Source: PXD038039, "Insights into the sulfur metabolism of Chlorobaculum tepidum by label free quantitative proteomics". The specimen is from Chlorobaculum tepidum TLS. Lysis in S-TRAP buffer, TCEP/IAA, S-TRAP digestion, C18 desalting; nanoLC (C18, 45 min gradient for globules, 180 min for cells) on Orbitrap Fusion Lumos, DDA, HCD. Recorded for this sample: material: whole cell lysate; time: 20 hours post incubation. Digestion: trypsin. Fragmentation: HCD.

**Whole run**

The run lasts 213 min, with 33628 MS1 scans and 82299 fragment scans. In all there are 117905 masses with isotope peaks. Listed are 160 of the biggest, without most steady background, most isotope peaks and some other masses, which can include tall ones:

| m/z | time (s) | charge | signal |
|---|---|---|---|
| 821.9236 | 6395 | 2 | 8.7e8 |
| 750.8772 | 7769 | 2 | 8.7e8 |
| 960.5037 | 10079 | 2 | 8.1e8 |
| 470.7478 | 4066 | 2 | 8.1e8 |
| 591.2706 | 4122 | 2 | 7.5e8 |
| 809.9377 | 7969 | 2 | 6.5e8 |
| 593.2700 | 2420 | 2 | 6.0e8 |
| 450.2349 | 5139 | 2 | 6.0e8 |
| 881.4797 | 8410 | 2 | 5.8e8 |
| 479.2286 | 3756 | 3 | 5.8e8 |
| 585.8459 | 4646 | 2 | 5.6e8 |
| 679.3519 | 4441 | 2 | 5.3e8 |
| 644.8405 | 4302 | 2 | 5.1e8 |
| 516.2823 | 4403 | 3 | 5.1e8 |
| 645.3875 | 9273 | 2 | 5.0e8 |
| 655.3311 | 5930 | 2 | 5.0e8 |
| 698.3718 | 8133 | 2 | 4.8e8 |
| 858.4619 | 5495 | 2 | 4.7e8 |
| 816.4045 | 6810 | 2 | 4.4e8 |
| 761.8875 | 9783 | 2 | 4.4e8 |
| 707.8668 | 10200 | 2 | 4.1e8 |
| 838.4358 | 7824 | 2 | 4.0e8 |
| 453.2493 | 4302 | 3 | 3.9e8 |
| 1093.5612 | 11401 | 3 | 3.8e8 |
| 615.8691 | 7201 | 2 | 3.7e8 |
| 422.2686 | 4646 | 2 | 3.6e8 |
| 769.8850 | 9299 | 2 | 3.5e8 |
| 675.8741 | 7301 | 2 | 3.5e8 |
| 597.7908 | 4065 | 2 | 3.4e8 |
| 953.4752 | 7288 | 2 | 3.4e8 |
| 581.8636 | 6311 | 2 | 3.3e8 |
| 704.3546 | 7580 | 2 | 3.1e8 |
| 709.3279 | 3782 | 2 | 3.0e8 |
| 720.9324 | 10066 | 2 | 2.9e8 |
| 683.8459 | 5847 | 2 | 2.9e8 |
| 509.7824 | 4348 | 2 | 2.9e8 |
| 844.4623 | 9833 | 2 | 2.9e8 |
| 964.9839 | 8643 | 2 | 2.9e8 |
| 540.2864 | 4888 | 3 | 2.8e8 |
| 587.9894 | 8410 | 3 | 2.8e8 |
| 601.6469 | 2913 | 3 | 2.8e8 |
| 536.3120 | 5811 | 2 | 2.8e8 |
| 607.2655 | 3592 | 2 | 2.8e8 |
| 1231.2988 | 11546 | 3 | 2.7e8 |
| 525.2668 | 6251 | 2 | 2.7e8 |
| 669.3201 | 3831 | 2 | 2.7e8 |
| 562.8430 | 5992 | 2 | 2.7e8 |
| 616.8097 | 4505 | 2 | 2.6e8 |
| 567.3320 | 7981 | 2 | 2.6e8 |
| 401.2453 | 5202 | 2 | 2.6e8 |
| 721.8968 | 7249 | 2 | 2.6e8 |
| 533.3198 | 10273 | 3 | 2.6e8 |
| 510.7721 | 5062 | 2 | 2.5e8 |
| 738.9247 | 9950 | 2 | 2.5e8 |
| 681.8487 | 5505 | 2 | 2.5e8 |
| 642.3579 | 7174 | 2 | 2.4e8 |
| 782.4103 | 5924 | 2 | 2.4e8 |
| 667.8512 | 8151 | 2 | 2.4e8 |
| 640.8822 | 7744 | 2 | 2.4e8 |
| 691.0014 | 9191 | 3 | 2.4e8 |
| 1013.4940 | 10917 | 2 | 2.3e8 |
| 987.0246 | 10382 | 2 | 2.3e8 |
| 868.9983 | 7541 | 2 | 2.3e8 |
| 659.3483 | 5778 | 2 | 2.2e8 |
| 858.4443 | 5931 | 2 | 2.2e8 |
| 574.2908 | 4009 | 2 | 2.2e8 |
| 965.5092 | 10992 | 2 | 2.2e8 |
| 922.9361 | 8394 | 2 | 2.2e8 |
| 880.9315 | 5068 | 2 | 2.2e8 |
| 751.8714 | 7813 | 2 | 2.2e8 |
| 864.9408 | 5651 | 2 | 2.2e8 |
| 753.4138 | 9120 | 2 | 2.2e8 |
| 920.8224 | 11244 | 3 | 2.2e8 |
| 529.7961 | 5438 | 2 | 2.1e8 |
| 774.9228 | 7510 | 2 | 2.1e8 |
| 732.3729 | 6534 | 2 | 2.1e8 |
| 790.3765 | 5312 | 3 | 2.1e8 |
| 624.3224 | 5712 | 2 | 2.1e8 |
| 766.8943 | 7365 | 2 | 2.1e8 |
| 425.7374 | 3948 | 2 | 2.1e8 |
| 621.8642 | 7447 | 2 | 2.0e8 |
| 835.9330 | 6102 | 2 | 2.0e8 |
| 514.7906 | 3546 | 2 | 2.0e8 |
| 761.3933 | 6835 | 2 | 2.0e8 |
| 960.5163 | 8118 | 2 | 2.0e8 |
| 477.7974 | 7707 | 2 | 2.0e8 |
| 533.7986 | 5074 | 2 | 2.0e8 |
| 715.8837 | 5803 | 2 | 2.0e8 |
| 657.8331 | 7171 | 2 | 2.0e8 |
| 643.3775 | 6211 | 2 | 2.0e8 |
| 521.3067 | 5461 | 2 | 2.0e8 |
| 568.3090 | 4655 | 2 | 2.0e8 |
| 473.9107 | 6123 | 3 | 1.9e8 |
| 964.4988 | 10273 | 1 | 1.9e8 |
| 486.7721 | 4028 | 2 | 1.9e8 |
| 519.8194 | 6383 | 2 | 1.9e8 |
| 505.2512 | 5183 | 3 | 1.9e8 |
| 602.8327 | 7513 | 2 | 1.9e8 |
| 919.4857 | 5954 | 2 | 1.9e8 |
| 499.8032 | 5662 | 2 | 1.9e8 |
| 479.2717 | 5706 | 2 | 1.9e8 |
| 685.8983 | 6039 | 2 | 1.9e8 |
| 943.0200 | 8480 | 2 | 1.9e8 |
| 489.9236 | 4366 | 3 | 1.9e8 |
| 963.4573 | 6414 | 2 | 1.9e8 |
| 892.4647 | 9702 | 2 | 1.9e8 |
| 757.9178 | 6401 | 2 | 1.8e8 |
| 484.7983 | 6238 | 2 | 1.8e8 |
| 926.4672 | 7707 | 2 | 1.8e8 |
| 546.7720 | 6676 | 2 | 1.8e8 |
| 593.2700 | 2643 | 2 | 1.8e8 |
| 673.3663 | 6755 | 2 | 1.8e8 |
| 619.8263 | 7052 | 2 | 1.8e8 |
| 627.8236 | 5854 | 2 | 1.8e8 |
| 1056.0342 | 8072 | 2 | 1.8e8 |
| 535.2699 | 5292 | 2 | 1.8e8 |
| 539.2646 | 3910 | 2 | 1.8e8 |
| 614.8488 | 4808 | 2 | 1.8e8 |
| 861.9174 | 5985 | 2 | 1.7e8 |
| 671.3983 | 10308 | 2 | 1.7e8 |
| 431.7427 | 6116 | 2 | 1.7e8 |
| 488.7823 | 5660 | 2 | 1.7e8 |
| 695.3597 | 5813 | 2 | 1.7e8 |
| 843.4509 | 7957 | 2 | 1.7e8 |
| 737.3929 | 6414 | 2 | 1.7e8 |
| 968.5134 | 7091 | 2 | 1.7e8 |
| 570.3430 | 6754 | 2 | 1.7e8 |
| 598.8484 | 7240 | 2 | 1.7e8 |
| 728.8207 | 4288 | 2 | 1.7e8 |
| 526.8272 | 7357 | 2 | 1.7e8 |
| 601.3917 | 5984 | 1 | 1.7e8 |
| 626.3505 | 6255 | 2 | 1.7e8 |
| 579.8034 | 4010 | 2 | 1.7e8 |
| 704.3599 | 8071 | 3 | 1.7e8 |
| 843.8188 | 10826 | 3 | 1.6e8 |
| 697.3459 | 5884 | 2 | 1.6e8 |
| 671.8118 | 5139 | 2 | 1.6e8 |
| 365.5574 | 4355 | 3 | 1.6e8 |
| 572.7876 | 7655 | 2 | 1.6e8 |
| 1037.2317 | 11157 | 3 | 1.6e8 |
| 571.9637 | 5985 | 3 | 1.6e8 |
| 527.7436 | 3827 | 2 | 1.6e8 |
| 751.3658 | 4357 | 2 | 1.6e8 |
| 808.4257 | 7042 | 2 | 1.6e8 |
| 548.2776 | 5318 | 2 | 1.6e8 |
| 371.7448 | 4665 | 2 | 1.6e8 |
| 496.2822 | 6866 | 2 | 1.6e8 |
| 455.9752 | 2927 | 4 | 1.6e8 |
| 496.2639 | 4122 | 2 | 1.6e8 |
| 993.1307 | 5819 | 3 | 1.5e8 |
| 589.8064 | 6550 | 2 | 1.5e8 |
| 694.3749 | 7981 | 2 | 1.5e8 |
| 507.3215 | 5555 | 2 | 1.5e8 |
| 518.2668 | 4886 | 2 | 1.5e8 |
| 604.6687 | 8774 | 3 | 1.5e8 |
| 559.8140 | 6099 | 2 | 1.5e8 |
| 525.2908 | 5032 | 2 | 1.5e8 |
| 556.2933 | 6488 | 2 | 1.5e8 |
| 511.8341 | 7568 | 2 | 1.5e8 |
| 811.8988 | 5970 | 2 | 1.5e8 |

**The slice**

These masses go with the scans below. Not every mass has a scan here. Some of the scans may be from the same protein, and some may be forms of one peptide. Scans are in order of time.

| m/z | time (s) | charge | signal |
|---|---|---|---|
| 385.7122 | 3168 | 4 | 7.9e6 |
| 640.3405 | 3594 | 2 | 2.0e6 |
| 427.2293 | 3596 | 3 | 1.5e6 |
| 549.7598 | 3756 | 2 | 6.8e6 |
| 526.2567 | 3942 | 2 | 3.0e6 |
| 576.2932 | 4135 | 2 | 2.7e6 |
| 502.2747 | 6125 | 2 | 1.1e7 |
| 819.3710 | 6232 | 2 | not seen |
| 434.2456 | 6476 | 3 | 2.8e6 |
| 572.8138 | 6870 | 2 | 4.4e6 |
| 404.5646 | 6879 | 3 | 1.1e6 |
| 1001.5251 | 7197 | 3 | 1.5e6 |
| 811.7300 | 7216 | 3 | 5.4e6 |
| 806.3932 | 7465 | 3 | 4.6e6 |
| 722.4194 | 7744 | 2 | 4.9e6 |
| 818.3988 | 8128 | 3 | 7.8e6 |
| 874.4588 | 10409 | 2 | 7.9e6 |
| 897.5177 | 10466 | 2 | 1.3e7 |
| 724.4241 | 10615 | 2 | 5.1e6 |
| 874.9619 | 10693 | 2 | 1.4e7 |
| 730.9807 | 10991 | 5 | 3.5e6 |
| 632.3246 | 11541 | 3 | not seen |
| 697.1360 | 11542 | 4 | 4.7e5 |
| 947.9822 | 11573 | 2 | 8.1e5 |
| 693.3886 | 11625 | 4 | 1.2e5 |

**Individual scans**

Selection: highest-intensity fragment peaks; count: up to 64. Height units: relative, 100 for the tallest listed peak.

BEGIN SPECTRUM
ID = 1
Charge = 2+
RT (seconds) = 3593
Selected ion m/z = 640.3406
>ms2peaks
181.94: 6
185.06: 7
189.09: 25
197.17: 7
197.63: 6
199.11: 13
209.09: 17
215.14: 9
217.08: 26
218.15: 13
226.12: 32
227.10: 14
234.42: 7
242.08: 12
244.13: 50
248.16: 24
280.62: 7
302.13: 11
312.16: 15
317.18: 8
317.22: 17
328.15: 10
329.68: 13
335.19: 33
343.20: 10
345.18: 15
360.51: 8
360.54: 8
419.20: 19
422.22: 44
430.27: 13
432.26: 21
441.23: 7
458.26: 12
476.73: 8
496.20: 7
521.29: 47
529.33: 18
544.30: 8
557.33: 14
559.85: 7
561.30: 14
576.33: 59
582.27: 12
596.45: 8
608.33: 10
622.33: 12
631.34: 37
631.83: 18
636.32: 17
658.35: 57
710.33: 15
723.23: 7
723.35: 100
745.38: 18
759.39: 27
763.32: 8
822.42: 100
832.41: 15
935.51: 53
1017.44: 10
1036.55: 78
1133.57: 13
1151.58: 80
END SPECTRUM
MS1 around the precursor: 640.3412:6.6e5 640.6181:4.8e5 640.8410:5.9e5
Ranking:
1. KDTLVSDVSSTK: very high
Source protein: Prephenate dehydrogenase (tyrA, Q8KG84)
Matched peaks: 822.42 (y8), 723.35 (y7), 1151.58 (y11), 1036.55 (y10), 935.51 (y9), 244.13 (b2), 521.29 (y5), 422.22 (y4), 631.34 (prec-H2O^2), 335.19 (y3), 226.12 (b2-H2O), 759.39 (b7), 217.08 (internal DT), 189.09 (internal ST), 248.16 (y2), 529.33 (a5), 631.83 (prec-NH3^2), 636.32 (y6), 345.18 (b3), 557.33 (b5), 227.10 (b2-NH3), 1133.57 (b11), 430.27 (a4), 458.26 (b4), 302.13 (internal VSD), 328.15 (b3-NH3), 215.14 (internal TL), 317.18 (a3), 441.23 (b4-NH3)

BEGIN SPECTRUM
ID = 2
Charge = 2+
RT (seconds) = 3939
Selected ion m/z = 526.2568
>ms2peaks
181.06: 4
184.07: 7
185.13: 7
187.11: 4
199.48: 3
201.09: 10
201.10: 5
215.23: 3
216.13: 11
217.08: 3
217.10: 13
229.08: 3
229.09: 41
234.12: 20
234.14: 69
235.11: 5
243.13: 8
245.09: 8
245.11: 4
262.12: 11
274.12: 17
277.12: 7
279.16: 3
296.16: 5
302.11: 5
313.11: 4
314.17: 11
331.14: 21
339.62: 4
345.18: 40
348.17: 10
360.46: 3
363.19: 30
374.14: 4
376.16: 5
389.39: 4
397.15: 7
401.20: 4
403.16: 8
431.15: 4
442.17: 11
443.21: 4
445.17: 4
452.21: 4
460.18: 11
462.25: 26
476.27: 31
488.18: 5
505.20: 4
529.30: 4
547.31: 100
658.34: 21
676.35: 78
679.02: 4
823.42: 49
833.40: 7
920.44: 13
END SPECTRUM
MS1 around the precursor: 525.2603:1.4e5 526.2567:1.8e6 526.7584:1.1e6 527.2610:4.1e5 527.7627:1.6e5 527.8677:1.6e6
Ranking:
1. GGNFEALESK: very high
Source protein: Prephenate dehydrogenase (tyrA, Q8KG84)
Matched peaks: 547.31 (y5), 676.35 (y6), 234.14 (y2), 823.42 (y7), 229.09 (b3), 345.18 (y3-H2O), 476.27 (y4), 363.19 (y3), 658.34 (y6-H2O), 234.12 (internal NF-CO), 920.44 (y8-NH3), 216.13 (y2-H2O), 314.17 (internal EAL), 262.12 (internal NF), 348.17 (a4), 201.09 (internal EA), 243.13 (internal LE), 277.12 (internal FE), 185.13 (internal AL), 296.16 (internal EAL-H2O), 376.16 (b4), 201.10 (a3), 488.18 (b5-NH3), 529.30 (y5-H2O), 505.20 (b5), 401.20 (internal ALES)

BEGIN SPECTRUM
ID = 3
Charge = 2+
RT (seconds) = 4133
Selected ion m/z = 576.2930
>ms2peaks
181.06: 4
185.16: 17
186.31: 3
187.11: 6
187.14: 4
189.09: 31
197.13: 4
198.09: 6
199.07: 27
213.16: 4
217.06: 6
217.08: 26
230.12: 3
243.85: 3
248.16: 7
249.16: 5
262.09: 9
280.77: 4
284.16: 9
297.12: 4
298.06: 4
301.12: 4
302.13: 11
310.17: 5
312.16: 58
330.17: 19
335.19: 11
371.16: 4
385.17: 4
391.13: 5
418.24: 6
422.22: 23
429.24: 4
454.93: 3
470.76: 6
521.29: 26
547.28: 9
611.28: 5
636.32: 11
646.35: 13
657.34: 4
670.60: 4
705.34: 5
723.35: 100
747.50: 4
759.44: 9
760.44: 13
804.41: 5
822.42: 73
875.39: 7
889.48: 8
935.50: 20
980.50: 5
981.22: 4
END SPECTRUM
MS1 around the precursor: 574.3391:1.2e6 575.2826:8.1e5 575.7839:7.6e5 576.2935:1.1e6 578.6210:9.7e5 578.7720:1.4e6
Relative to scan 1, this peptide measures about 128.10 Da lighter. Recurring here: scan 1's y2, y3, y4, y5, y6, y7, y8 and y9. Shifted by that mass: scan 1's b3 to 217.08 (b2 here), b4 to 330.17 (b3 here), b5 to 429.24 (b4 here).
Ranking:
1. DTLVSDVSSTK: very high
Source protein: Prephenate dehydrogenase (tyrA, Q8KG84)
Matched peaks: 723.35 (y7), 822.42 (y8), 312.16 (b3-H2O), 189.09 (a2), 199.07 (b2-H2O), 217.08 (b2), 521.29 (y5), 422.22 (y4), 935.50 (y9), 330.17 (b3), 185.16 (internal LV-CO), 302.13 (internal VSD), 636.32 (y6), 335.19 (y3), 248.16 (y2), 187.11 (internal VS), 804.41 (y8-H2O), 705.34 (y7-H2O), 213.16 (internal LV), 429.24 (b4)
Likely co-fragmented peptide: M[Oxidation]NELVEAATR (2+, m/z 575.28): 262.09 (b2), 391.13 (b3), 418.24 (y4), 547.28 (y5), 646.35 (y6), 759.44 (y7)

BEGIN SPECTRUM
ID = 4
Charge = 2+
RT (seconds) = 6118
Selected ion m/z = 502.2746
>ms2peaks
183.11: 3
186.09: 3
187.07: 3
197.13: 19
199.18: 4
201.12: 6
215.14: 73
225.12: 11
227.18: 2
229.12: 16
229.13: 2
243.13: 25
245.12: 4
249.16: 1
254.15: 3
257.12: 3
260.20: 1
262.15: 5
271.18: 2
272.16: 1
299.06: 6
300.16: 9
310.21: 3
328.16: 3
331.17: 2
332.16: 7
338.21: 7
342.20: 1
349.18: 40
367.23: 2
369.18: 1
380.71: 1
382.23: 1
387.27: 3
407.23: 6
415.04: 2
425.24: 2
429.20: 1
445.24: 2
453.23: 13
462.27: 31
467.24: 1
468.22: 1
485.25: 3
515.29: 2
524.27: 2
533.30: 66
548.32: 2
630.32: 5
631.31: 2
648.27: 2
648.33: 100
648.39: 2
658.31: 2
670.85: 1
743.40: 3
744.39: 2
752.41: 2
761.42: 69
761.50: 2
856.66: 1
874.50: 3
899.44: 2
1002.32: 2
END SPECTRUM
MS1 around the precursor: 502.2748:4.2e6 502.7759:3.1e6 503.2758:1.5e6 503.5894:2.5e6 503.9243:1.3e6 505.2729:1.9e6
Ranking:
1. ELLDALSSR: very high
Source protein: Hydrolase, haloacid dehalogenase-like family (CT1708, Q8KBS5)
Matched peaks: 648.33 (y6), 215.14 (a2), 761.42 (y7), 533.30 (y5), 349.18 (y3), 462.27 (y4), 243.13 (b2), 229.12 (internal LD), 453.23 (b4-H2O), 225.12 (b2-H2O), 300.16 (internal LDA), 338.21 (b3-H2O), 332.16 (y3-NH3), 201.12 (internal LS), 262.15 (y2), 630.32 (y6-H2O), 199.18 (internal LL-CO), 245.12 (y2-NH3), 743.40 (y7-H2O), 183.11 (internal LS-H2O), 874.50 (y8), 254.15 (internal ALS-H2O), 187.07 (internal DA), 515.29 (y5-H2O), 524.27 (b5-H2O), 631.31 (y6-NH3), 227.18 (internal LL), 744.39 (y7-NH3), 331.17 (y3-H2O), 445.24 (y4-NH3), 272.16 (internal ALS), 342.20 (internal LLD)

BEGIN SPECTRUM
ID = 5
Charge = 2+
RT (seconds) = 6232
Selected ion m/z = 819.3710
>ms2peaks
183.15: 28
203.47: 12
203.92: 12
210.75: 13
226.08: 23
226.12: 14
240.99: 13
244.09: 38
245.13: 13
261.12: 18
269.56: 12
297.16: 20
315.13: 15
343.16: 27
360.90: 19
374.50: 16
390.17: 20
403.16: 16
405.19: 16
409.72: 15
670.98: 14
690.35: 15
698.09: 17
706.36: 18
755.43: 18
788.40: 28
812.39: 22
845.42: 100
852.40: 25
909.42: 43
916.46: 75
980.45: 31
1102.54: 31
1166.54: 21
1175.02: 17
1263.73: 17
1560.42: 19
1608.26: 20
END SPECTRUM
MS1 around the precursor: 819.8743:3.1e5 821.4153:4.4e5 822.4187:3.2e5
Ranking:
1. ENVEWAGPGFASM[Oxidation]AR: high
Source protein: Prephenate dehydrogenase (tyrA, Q8KG84)
Matched peaks: 845.42 (y9-CH4SO), 916.46 (y10-CH4SO), 909.42 (y9), 244.09 (b2), 1102.54 (y11-CH4SO), 980.45 (y10), 788.40 (y8-CH4SO), 343.16 (b3), 852.40 (y8), 226.08 (b2-H2O), 1166.54 (y11), 226.12 (internal AGP)

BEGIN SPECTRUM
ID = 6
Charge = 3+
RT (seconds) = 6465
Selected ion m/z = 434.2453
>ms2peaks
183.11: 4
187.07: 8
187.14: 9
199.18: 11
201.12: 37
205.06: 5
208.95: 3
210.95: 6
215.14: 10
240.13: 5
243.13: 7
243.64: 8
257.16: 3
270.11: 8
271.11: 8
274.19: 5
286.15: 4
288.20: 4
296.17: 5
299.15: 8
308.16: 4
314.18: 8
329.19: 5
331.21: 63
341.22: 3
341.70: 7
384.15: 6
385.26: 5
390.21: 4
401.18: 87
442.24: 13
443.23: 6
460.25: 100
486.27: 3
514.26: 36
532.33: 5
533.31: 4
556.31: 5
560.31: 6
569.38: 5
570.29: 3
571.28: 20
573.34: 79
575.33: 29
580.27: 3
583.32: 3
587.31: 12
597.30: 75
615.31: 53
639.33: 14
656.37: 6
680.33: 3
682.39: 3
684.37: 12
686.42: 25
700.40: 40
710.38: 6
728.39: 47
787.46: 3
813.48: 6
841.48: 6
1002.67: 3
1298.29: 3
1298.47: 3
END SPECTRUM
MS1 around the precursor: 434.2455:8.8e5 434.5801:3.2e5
Ranking:
1. REDITLLEGVR: very high
Source protein: Hydrolase, haloacid dehalogenase-like family (CT1708, Q8KBS5)
Matched peaks: 460.25 (y4), 401.18 (b3), 573.34 (y5), 597.30 (b5-H2O), 331.21 (y3), 615.31 (b5), 728.39 (b6), 700.40 (a6), 514.26 (b4), 686.42 (y6), 442.24 (y4-H2O), 587.31 (a5), 215.14 (internal IT), 187.14 (internal IT-CO), 187.07 (internal EG), 314.18 (y3-NH3), 299.15 (b5-H2O^2), 243.13 (internal LE), 710.38 (b6-H2O), 841.48 (b7), 813.48 (a7), 443.23 (y4-NH3), 384.15 (b3-NH3), 274.19 (y2), 556.31 (y5-NH3), 308.16 (b5^2), 286.15 (b2), 257.16 (y2-NH3), 486.27 (a4), 787.46 (y7)

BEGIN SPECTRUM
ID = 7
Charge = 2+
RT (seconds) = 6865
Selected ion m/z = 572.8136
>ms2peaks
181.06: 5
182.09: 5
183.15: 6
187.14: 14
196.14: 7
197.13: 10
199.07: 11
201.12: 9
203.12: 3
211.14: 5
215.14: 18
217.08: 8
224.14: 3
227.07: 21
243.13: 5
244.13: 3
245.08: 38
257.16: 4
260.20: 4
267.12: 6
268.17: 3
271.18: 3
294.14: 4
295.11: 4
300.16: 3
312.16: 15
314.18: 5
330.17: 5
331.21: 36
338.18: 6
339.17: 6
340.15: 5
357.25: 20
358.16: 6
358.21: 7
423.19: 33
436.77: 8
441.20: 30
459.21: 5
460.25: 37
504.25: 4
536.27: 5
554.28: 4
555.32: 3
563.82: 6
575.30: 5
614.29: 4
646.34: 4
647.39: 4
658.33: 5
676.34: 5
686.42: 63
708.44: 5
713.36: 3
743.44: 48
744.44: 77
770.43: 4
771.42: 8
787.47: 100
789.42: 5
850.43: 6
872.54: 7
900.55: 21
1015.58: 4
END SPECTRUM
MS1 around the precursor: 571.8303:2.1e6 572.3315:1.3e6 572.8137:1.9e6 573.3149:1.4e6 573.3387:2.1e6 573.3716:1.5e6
Against scan 6, this peptide measures about 156.10 Da lighter. The peaks in common include that scan's y3, y4, y6 and y7. Shifted by that mass: scan 6's b3 to 245.08 (b2 here), b4 to 358.16 (b3 here), b5 to 459.21 (b4 here).
Ranking:
1. EDITLLEGVR: very high
Source protein: Hydrolase, haloacid dehalogenase-like family (CT1708, Q8KBS5)
Matched peaks: 787.47 (y7), 686.42 (y6), 245.08 (b2), 460.25 (y4), 331.21 (y3), 441.20 (b4-H2O), 227.07 (b2-H2O), 900.55 (y8), 215.14 (internal IT), 187.14 (internal IT-CO), 197.13 (internal IT-H2O), 217.08 (a2), 358.16 (b3), 340.15 (b3-H2O), 314.18 (y3-NH3), 459.21 (b4), 330.17 (a3), 243.13 (internal LE), 1015.58 (y9), 554.28 (b5-H2O), 257.16 (y2-NH3), 300.16 (internal LEG)

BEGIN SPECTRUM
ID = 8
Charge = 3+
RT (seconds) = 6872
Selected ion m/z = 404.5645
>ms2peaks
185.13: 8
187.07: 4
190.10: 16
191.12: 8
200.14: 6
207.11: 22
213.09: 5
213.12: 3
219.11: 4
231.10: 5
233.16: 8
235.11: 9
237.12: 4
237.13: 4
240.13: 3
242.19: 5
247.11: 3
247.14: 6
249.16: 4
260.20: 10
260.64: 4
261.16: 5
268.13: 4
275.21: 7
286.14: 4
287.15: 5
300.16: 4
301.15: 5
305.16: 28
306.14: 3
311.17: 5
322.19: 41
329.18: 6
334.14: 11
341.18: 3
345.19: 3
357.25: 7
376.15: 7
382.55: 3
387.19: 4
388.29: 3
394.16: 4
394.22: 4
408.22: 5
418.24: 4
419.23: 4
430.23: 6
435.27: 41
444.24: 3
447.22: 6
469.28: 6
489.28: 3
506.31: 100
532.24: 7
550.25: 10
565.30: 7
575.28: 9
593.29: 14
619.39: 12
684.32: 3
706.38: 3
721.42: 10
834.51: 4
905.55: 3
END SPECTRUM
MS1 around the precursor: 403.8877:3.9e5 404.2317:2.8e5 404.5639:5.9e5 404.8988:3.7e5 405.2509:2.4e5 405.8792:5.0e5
Ranking:
1. AKETYIALFR: very high
Source protein: Hydrolase, haloacid dehalogenase-like family (CT1708, Q8KBS5)
Matched peaks: 506.31 (y4), 435.27 (y3), 322.19 (y2), 305.16 (y2-NH3), 593.29 (b5), 619.39 (y5), 575.28 (b5-H2O), 185.13 (internal IA), 233.16 (internal LF-CO), 376.15 (internal ETY-H2O), 565.30 (a5), 430.23 (b4), 200.14 (b2), 329.18 (b3), 311.17 (b3-H2O), 261.16 (internal LF), 213.09 (internal ET-H2O), 231.10 (internal ET), 418.24 (y3-NH3), 394.16 (internal ETY), 489.28 (y4-NH3), 706.38 (b6)

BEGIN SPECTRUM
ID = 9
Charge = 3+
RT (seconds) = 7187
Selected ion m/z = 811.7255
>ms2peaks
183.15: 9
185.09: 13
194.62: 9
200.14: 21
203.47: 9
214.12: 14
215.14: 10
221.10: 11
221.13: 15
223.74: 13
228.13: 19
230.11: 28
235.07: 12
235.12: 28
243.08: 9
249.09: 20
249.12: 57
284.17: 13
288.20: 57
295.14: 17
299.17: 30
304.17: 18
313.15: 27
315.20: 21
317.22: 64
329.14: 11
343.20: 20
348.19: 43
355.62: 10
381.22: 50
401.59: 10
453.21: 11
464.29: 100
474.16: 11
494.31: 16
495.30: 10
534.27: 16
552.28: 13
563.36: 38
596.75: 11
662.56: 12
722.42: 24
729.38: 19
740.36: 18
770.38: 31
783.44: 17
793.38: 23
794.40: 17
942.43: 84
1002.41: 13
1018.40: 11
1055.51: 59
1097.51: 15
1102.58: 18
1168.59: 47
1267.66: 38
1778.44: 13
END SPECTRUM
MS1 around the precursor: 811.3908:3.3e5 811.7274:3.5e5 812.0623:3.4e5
Ranking:
1. M[Oxidation]TGANYSPSQIVIIGDTEHDIR: high
Source protein: Hydrolase, haloacid dehalogenase-like family (CT1708, Q8KBS5)
Matched peaks: 942.43 (y8), 1055.51 (y9), 288.20 (y2), 1168.59 (y10), 1267.66 (y11), 770.38 (y6), 230.11 (internal TGA), 313.15 (b4-CH4SO), 249.09 (b2), 185.09 (b2-CH4SO), 474.16 (b5-NH3), 221.10 (a2)

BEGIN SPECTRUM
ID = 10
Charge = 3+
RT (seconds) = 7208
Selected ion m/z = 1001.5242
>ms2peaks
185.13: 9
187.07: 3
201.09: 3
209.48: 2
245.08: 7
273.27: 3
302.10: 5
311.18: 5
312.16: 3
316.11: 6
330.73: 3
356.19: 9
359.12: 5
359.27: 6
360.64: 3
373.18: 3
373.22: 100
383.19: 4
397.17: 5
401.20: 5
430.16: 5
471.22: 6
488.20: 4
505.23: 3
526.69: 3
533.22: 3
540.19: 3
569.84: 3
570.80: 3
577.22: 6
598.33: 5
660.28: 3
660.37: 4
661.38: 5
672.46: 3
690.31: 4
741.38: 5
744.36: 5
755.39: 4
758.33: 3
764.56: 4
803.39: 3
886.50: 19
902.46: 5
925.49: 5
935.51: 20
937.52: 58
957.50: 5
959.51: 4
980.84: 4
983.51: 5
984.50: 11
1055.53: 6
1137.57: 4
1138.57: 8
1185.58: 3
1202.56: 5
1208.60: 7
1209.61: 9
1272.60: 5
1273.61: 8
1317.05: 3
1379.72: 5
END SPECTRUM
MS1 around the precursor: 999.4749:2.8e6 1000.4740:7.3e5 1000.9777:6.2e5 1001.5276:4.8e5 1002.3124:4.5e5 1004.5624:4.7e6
Ranking: not identified

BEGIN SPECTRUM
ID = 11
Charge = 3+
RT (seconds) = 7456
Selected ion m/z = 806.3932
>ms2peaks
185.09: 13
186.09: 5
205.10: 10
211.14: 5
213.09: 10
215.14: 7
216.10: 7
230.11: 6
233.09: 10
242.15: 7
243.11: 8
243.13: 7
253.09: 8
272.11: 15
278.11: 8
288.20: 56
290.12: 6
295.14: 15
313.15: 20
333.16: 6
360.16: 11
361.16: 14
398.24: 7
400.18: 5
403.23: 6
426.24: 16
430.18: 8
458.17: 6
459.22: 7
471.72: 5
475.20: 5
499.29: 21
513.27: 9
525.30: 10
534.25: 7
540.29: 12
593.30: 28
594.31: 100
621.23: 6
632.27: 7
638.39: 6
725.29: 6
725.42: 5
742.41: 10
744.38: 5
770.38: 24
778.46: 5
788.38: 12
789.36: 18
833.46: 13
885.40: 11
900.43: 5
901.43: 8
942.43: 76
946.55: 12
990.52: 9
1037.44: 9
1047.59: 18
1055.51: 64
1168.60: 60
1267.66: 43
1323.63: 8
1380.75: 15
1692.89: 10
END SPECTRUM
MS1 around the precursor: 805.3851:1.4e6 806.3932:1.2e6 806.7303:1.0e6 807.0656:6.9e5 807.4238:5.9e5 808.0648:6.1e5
Relative to scan 9, this peptide measures about 16.00 Da lighter. Shared peaks include scan 9's y2, y6, y8, y9, y10 and y11. Moved by the same mass: scan 9's b2 to 233.09.
Ranking:
1. MTGANYSPSQIVIIGDTEHDIR: very high
Source protein: Hydrolase, haloacid dehalogenase-like family (CT1708, Q8KBS5)
Matched peaks: 942.43 (y8), 1055.51 (y9), 1168.60 (y10), 288.20 (y2), 1267.66 (y11), 770.38 (y6), 313.15 (internal PSQ), 426.24 (internal PSQI), 272.11 (b3-H2O), 295.14 (internal PSQ-H2O), 1380.75 (y12), 361.16 (b4), 185.09 (internal SP), 540.29 (y4), 885.40 (y7), 233.09 (b2), 1692.89 (y15), 205.10 (a2), 525.30 (internal PSQIV), 1037.44 (b10), 278.11 (internal NY), 253.09 (internal HD), 243.11 (internal GAN), 216.10 (internal SQ), 242.15 (internal QI), 725.29 (b7), 290.12 (b3), 458.17 (b5-NH3), 230.11 (internal TGA), 403.23 (y3), 333.16 (a4), 638.39 (internal PSQIVI), 621.23 (b6-NH3), 186.09 (internal AN), 400.18 (internal SPSQ), 475.20 (b5), 471.72 (y8^2)

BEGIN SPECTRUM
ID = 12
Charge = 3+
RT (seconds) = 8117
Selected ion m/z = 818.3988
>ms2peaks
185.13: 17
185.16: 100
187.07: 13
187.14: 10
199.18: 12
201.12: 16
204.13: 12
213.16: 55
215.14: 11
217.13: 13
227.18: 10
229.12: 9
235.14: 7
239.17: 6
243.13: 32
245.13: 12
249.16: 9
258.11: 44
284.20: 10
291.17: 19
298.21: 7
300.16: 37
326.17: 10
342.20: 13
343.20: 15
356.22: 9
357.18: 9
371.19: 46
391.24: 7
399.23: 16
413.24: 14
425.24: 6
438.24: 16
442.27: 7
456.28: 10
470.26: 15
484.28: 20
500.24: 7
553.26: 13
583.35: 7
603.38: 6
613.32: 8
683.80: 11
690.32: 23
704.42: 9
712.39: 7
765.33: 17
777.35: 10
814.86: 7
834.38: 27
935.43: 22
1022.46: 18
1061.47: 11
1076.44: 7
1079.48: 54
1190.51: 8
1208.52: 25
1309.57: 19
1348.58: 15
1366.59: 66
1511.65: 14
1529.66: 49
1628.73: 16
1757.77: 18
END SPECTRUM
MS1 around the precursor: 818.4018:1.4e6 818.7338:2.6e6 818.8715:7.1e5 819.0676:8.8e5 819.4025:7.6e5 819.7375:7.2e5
Ranking:
1. VLADALIEVYGTEGSTGSHDFSGK: very high
Source protein: Hydrolase, haloacid dehalogenase-like family (CT1708, Q8KBS5)
Matched peaks: 185.16 (a2), 1366.59 (y14), 213.16 (b2), 1079.48 (y11), 1529.66 (y15), 371.19 (internal LADA), 258.11 (internal ADA), 300.16 (internal LAD), 243.13 (internal IE), 834.38 (y8), 1208.52 (y12), 690.32 (y6), 935.43 (y9), 1309.57 (y13), 291.17 (y3), 1757.77 (y17), 1022.46 (y10), 185.13 (internal LA), 765.33 (y15^2), 201.12 (internal EV-CO), 399.23 (b4), 438.24 (y4), 1628.73 (y16), 470.26 (b5), 1348.58 (y14-H2O), 413.24 (internal DALI), 1511.65 (y15-H2O), 553.26 (y5), 342.20 (internal IEV), 187.07 (internal AD), 204.13 (y2), 199.18 (internal LI-CO), 1061.47 (y11-H2O), 215.14 (internal IE-CO), 683.80 (y14^2), 777.35 (y7), 227.18 (internal LI), 284.20 (b3), 356.22 (internal LIE), 229.12 (internal EV), 1190.51 (y12-H2O), 583.35 (b6), 298.21 (internal ALI), 814.86 (y16^2), 442.27 (a5)

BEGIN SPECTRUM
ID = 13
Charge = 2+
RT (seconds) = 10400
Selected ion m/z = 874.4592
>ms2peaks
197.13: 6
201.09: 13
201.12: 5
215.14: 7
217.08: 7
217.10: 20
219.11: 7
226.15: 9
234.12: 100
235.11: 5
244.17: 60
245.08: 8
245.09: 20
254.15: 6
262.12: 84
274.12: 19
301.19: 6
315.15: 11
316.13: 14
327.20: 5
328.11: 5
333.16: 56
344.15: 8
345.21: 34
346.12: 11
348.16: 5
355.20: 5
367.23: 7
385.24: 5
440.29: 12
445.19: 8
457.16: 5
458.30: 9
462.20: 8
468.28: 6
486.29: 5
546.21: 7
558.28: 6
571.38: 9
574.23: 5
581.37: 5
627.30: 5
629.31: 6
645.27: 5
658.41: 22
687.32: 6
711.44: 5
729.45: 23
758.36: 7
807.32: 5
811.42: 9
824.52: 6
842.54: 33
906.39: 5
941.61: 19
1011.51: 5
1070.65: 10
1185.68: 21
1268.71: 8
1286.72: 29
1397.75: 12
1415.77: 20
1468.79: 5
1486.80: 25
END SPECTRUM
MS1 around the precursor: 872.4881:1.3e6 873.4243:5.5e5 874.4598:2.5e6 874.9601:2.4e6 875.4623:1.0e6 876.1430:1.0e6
Ranking:
1. NFAETDEVLASILTPK: very high
Source protein: Hydrolase, haloacid dehalogenase-like family (CT1708, Q8KBS5)
Matched peaks: 234.12 (a2), 262.12 (b2), 244.17 (y2), 333.16 (b3), 345.21 (y3), 842.54 (y8), 1286.72 (y12), 1486.80 (y14), 729.45 (y7), 658.41 (y6), 1185.68 (y11), 245.09 (b2-NH3), 1415.77 (y13), 941.61 (y9), 316.13 (b3-NH3), 201.09 (internal AE), 440.29 (y4-H2O), 1397.75 (y13-H2O), 315.15 (b3-H2O), 346.12 (internal ETD), 1070.65 (y10), 458.30 (y4), 226.15 (y2-H2O), 571.38 (y5), 462.20 (b4), 344.15 (internal DEV), 245.08 (internal DE), 445.19 (internal TDEV), 1268.71 (y12-H2O), 219.11 (internal FA), 217.08 (internal TD), 215.14 (internal LT), 824.52 (y8-H2O), 197.13 (internal LT-H2O), 807.32 (b7), 1468.79 (y14-H2O), 328.11 (internal ETD-H2O), 711.44 (y7-H2O), 201.12 (internal SI), 385.24 (internal LASI), 906.39 (b8), 348.16 (internal FAE), 327.20 (y3-H2O)

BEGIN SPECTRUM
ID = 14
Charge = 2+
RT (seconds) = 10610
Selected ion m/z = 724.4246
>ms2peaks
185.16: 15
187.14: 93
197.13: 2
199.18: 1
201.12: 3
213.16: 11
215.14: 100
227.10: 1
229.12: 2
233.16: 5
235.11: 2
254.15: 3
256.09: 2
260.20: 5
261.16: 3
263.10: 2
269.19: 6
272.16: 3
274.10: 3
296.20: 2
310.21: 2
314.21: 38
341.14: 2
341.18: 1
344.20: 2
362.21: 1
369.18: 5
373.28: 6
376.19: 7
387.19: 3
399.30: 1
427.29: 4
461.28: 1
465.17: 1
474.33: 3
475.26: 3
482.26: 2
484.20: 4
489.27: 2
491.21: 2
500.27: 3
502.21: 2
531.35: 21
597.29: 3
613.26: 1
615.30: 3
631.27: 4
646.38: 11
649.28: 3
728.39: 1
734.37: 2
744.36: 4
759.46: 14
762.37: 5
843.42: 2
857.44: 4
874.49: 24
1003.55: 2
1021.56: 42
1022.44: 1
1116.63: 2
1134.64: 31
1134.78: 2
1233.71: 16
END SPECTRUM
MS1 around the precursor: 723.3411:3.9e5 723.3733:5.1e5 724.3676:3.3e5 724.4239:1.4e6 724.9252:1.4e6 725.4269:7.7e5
Ranking:
1. TLVLFDIDGTLLK: very high
Source protein: Hydrolase, haloacid dehalogenase-like family (CT1708, Q8KBS5)
Matched peaks: 215.14 (b2), 187.14 (a2), 1021.56 (y9), 314.21 (b3), 1134.64 (y10), 874.49 (y8), 531.35 (y5), 1233.71 (y11), 185.16 (internal LV-CO), 759.46 (y7), 213.16 (internal LV), 646.38 (y6), 376.19 (internal LFD), 373.28 (y3), 260.20 (y2), 233.16 (internal LF-CO), 427.29 (b4), 201.12 (internal DI-CO), 254.15 (internal GTL-H2O), 475.26 (internal VLFD), 387.19 (internal IDGT), 261.16 (internal LF), 474.33 (y4), 272.16 (internal GTL), 274.10 (internal DGT), 296.20 (b3-H2O), 1003.55 (y9-H2O), 1116.63 (y10-H2O), 229.12 (internal DI), 197.13 (b2-H2O), 263.10 (internal FD), 256.09 (internal DGT-H2O), 489.27 (internal LFDI), 491.21 (internal FDID), 235.11 (internal FD-CO), 399.30 (a4)

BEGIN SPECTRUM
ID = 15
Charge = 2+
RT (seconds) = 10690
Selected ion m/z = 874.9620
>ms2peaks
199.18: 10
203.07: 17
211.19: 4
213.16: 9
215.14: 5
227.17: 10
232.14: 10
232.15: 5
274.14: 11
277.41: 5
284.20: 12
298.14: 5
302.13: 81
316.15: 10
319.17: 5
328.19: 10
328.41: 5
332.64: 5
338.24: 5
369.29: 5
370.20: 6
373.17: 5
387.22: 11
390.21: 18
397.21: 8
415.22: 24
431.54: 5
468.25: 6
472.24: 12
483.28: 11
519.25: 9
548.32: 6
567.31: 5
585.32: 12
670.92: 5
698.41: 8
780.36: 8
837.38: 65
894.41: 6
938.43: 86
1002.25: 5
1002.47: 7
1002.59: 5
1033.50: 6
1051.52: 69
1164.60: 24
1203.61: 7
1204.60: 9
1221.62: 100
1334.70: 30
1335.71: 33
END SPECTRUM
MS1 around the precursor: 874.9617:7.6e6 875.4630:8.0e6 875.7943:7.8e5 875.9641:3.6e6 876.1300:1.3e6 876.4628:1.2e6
Ranking:
1. SDVLLGLLTGNFEASGR: very high
Source protein: Hydrolase, haloacid dehalogenase-like family (CT1708, Q8KBS5)
Matched peaks: 1221.62 (y12), 938.43 (y9), 302.13 (b3), 1051.52 (y10), 837.38 (y8), 1335.71 (y13 iso1), 1334.70 (y13), 415.22 (b4), 1164.60 (y11), 390.21 (y4), 203.07 (b2), 284.20 (internal LLG), 585.32 (b6), 274.14 (a3), 387.22 (a4), 227.17 (internal LL), 328.19 (internal DVL), 199.18 (internal LL-CO), 232.14 (y2), 519.25 (y5), 1204.60 (y12-NH3), 213.16 (internal VL), 698.41 (b7), 397.21 (b4-H2O), 780.36 (y7), 1203.61 (y12-H2O), 1033.50 (y10-H2O), 215.14 (internal LT), 567.31 (b6-H2O), 319.17 (y3)

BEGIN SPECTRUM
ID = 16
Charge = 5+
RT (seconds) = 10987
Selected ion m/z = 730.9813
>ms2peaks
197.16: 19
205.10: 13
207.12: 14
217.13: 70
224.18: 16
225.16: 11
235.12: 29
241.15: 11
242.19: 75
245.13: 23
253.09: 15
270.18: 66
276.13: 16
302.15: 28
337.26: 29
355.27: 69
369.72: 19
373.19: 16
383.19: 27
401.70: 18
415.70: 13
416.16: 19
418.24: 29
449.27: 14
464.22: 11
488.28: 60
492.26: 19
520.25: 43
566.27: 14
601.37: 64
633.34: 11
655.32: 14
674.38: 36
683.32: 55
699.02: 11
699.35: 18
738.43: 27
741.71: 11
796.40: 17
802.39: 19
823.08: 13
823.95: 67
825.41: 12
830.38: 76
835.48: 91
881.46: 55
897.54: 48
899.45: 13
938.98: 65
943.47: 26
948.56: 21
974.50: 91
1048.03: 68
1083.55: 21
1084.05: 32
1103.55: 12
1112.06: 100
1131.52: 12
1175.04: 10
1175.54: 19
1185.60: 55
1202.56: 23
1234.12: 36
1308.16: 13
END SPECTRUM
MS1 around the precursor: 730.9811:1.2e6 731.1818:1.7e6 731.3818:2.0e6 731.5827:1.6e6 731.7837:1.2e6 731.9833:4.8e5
Ranking:
1. LKLPGIDHYFPFGAFADDALDRNELPHIALER: very high
Source protein: Hydrolase, haloacid dehalogenase-like family (CT1708, Q8KBS5)
Matched peaks: 1112.06 (y20^2), 974.50 (y17^2), 835.48 (y7), 242.19 (b2), 217.13 (internal FP-CO), 355.27 (b3), 1048.03 (y18^2), 823.95 (y14^2), 938.98 (y16^2), 601.37 (y5), 488.28 (y4), 881.46 (y15^2), 1185.60 (y21^2), 683.32 (internal PGIDHY), 520.25 (internal PGIDH), 674.38 (y11^2), 1234.12 (y22^2), 1084.05 (y19^2 iso1), 418.24 (y7^2), 337.26 (b3-H2O), 235.12 (internal PH), 302.15 (internal PFG), 738.43 (y6), 383.19 (internal PGID), 245.13 (internal FP), 1083.55 (y19^2), 948.56 (y8), 416.16 (internal DHY), 369.72 (y6^2), 699.35 (y18^3 iso1), 276.13 (internal FGA), 373.19 (internal PFGA), 224.18 (b2-H2O), 253.09 (internal DH), 207.12 (internal PH-CO), 823.08 (y22^3), 205.10 (internal FG), 1103.55 (y20-NH3^2), 699.02 (y18^3), 741.71 (y20^3), 225.16 (b2-NH3)

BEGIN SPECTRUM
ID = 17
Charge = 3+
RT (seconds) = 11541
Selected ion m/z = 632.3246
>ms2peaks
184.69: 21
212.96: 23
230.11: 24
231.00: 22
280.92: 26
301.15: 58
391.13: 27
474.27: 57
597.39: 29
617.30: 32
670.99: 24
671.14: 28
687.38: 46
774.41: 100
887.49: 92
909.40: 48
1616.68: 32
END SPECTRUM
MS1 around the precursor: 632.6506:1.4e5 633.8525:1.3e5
Ranking:
1. M[Oxidation]DGAIIYEVLSNVGLER: high
Source protein: Hydrolase, haloacid dehalogenase-like family (CT1708, Q8KBS5)
Matched peaks: 774.41 (y7), 887.49 (y8), 301.15 (internal SNV), 474.27 (y4), 909.40 (b8), 687.38 (y6), 617.30 (b6), 391.13 (b4)

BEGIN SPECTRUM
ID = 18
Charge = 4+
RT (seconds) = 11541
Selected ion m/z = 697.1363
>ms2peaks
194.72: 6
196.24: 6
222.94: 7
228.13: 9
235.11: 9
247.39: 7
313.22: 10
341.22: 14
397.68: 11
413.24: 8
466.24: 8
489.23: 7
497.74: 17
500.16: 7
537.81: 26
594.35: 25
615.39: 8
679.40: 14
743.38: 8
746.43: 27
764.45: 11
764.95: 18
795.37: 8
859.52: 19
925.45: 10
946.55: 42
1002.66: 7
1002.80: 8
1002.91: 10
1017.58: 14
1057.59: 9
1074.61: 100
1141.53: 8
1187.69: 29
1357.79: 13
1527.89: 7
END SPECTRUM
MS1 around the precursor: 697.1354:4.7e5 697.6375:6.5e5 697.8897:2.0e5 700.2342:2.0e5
Ranking:
1. M[Oxidation]QQGIHTISFVGLGLIGASLMQALKR: high
Source protein: Prephenate dehydrogenase (tyrA, Q8KG84)
Matched peaks: 1074.61 (y10), 946.55 (y8), 1187.69 (y11), 746.43 (y6), 537.81 (y10^2), 594.35 (y11^2), 859.52 (y7), 764.95 (y15^2 iso1), 497.74 (b9-H2O^2), 1017.58 (y9), 341.22 (internal GLGL), 679.40 (y13^2), 1357.79 (y13), 397.68 (b7-H2O^2), 764.45 (y15^2), 925.45 (b8), 313.22 (internal ALK), 235.11 (internal SF), 228.13 (internal GLG), 1057.59 (y10-NH3), 743.38 (b14^2), 615.39 (y5), 1141.53 (b10-H2O), 1527.89 (y15)

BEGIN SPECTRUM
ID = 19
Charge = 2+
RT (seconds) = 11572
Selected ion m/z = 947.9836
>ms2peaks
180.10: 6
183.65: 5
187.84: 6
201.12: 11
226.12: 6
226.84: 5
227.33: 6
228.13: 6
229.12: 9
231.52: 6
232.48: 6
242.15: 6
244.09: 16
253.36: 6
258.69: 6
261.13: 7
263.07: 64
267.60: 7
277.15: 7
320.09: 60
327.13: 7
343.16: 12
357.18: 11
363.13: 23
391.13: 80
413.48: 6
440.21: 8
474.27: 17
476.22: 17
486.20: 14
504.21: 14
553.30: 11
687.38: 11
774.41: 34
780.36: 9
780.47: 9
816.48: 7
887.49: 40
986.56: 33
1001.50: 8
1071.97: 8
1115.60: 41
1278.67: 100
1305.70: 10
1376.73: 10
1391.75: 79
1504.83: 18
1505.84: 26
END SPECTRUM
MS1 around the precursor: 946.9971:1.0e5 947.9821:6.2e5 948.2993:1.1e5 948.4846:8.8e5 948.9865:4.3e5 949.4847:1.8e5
Same neutral mass as scan 17, in a different charge state. Recurring here: scan 17's b4, y4, y6, y7 and y8.
Ranking:
1. M[Oxidation]DGAIIYEVLSNVGLER: very high
Source protein: Hydrolase, haloacid dehalogenase-like family (CT1708, Q8KBS5)
Matched peaks: 1278.67 (y11), 391.13 (b4), 1391.75 (y12), 263.07 (b2), 320.09 (b3), 1115.60 (y10), 887.49 (y8), 774.41 (y7), 986.56 (y9), 1505.84 (y13 iso1), 363.13 (a4), 1504.83 (y13), 474.27 (y4), 476.22 (a5), 244.09 (internal DGA), 504.21 (b5), 486.20 (b5-H2O), 687.38 (y6), 553.30 (b6-CH4SO), 201.12 (internal LS), 357.18 (internal DGAI), 229.12 (internal EV), 780.36 (b7), 440.21 (b5-CH4SO), 327.13 (b4-CH4SO), 277.15 (internal IY), 242.15 (internal GAI)

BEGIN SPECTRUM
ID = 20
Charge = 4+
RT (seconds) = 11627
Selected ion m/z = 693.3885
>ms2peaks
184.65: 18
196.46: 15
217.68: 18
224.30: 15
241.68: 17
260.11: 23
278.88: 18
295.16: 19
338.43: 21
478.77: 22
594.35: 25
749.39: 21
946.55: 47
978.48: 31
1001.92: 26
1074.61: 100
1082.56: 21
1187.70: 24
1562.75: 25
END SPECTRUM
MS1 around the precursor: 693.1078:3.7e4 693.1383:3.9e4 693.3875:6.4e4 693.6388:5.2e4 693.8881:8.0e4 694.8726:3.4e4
Ranking:
1. MQQGIHTISFVGLGLIGASLMQALKR isolated at M+1: low
Source protein: Prephenate dehydrogenase (tyrA, Q8KG84), if the peptide is right
Matched peaks: 1074.61 (y10), 946.55 (y8), 978.48 (b9-H2O), 594.35 (y11^2), 1187.70 (y11), 260.11 (b2)

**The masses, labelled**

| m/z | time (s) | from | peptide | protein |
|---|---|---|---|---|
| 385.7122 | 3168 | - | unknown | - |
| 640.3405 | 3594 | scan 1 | KDTLVSDVSSTK | tyrA |
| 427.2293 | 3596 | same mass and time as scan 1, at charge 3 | KDTLVSDVSSTK | tyrA |
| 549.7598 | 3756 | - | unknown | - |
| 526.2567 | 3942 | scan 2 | GGNFEALESK | tyrA |
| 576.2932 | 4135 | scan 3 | DTLVSDVSSTK | tyrA |
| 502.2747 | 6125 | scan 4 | ELLDALSSR | Hydrolase, haloacid dehalogenase-like family (Q8KBS5) |
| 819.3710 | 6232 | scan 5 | ENVEWAGPGFASM[Oxidation]AR | tyrA |
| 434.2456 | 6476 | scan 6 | REDITLLEGVR | Hydrolase, haloacid dehalogenase-like family (Q8KBS5) |
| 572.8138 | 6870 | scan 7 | EDITLLEGVR | Hydrolase, haloacid dehalogenase-like family (Q8KBS5) |
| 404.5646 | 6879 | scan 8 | AKETYIALFR | Hydrolase, haloacid dehalogenase-like family (Q8KBS5) |
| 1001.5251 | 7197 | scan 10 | unknown | - |
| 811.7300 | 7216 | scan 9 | M[Oxidation]TGANYSPSQIVIIGDTEHDIR | Hydrolase, haloacid dehalogenase-like family (Q8KBS5) |
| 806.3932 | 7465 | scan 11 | MTGANYSPSQIVIIGDTEHDIR | Hydrolase, haloacid dehalogenase-like family (Q8KBS5) |
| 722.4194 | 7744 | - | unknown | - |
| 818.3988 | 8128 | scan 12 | VLADALIEVYGTEGSTGSHDFSGK | Hydrolase, haloacid dehalogenase-like family (Q8KBS5) |
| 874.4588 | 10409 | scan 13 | NFAETDEVLASILTPK | Hydrolase, haloacid dehalogenase-like family (Q8KBS5) |
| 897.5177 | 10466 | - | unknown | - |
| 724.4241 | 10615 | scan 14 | TLVLFDIDGTLLK | Hydrolase, haloacid dehalogenase-like family (Q8KBS5) |
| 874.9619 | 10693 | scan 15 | SDVLLGLLTGNFEASGR | Hydrolase, haloacid dehalogenase-like family (Q8KBS5) |
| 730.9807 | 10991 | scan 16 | LKLPGIDHYFPFGAFADDALDRNELPHIALER | Hydrolase, haloacid dehalogenase-like family (Q8KBS5) |
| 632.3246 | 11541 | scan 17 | M[Oxidation]DGAIIYEVLSNVGLER | Hydrolase, haloacid dehalogenase-like family (Q8KBS5) |
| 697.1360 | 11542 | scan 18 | M[Oxidation]QQGIHTISFVGLGLIGASLMQALKR | tyrA |
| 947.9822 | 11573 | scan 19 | M[Oxidation]DGAIIYEVLSNVGLER | Hydrolase, haloacid dehalogenase-like family (Q8KBS5) |
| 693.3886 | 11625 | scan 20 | MQQGIHTISFVGLGLIGASLMQALKR isolated at M+1 (uncertain) | tyrA, if the peptide is right |

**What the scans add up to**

- Scans 1, 2, 3, 5 and 18: 5 peptides of Prephenate dehydrogenase (tyrA, Q8KG84). These scans cover residues 1-26, 96-107, 208-222 and 262-271 of its 288 residues. Scan 20 may belong here too.
- Scans 4, 6, 7, 8, 9, 11, 12, 13, 14, 15, 16, 17 and 19: 11 peptides of Hydrolase, haloacid dehalogenase-like family (CT1708, Q8KBS5). These scans cover residues 4-16, 24-64, 74-83, 88-124, 127-158, 162-183 and 216-231 of its 233 residues.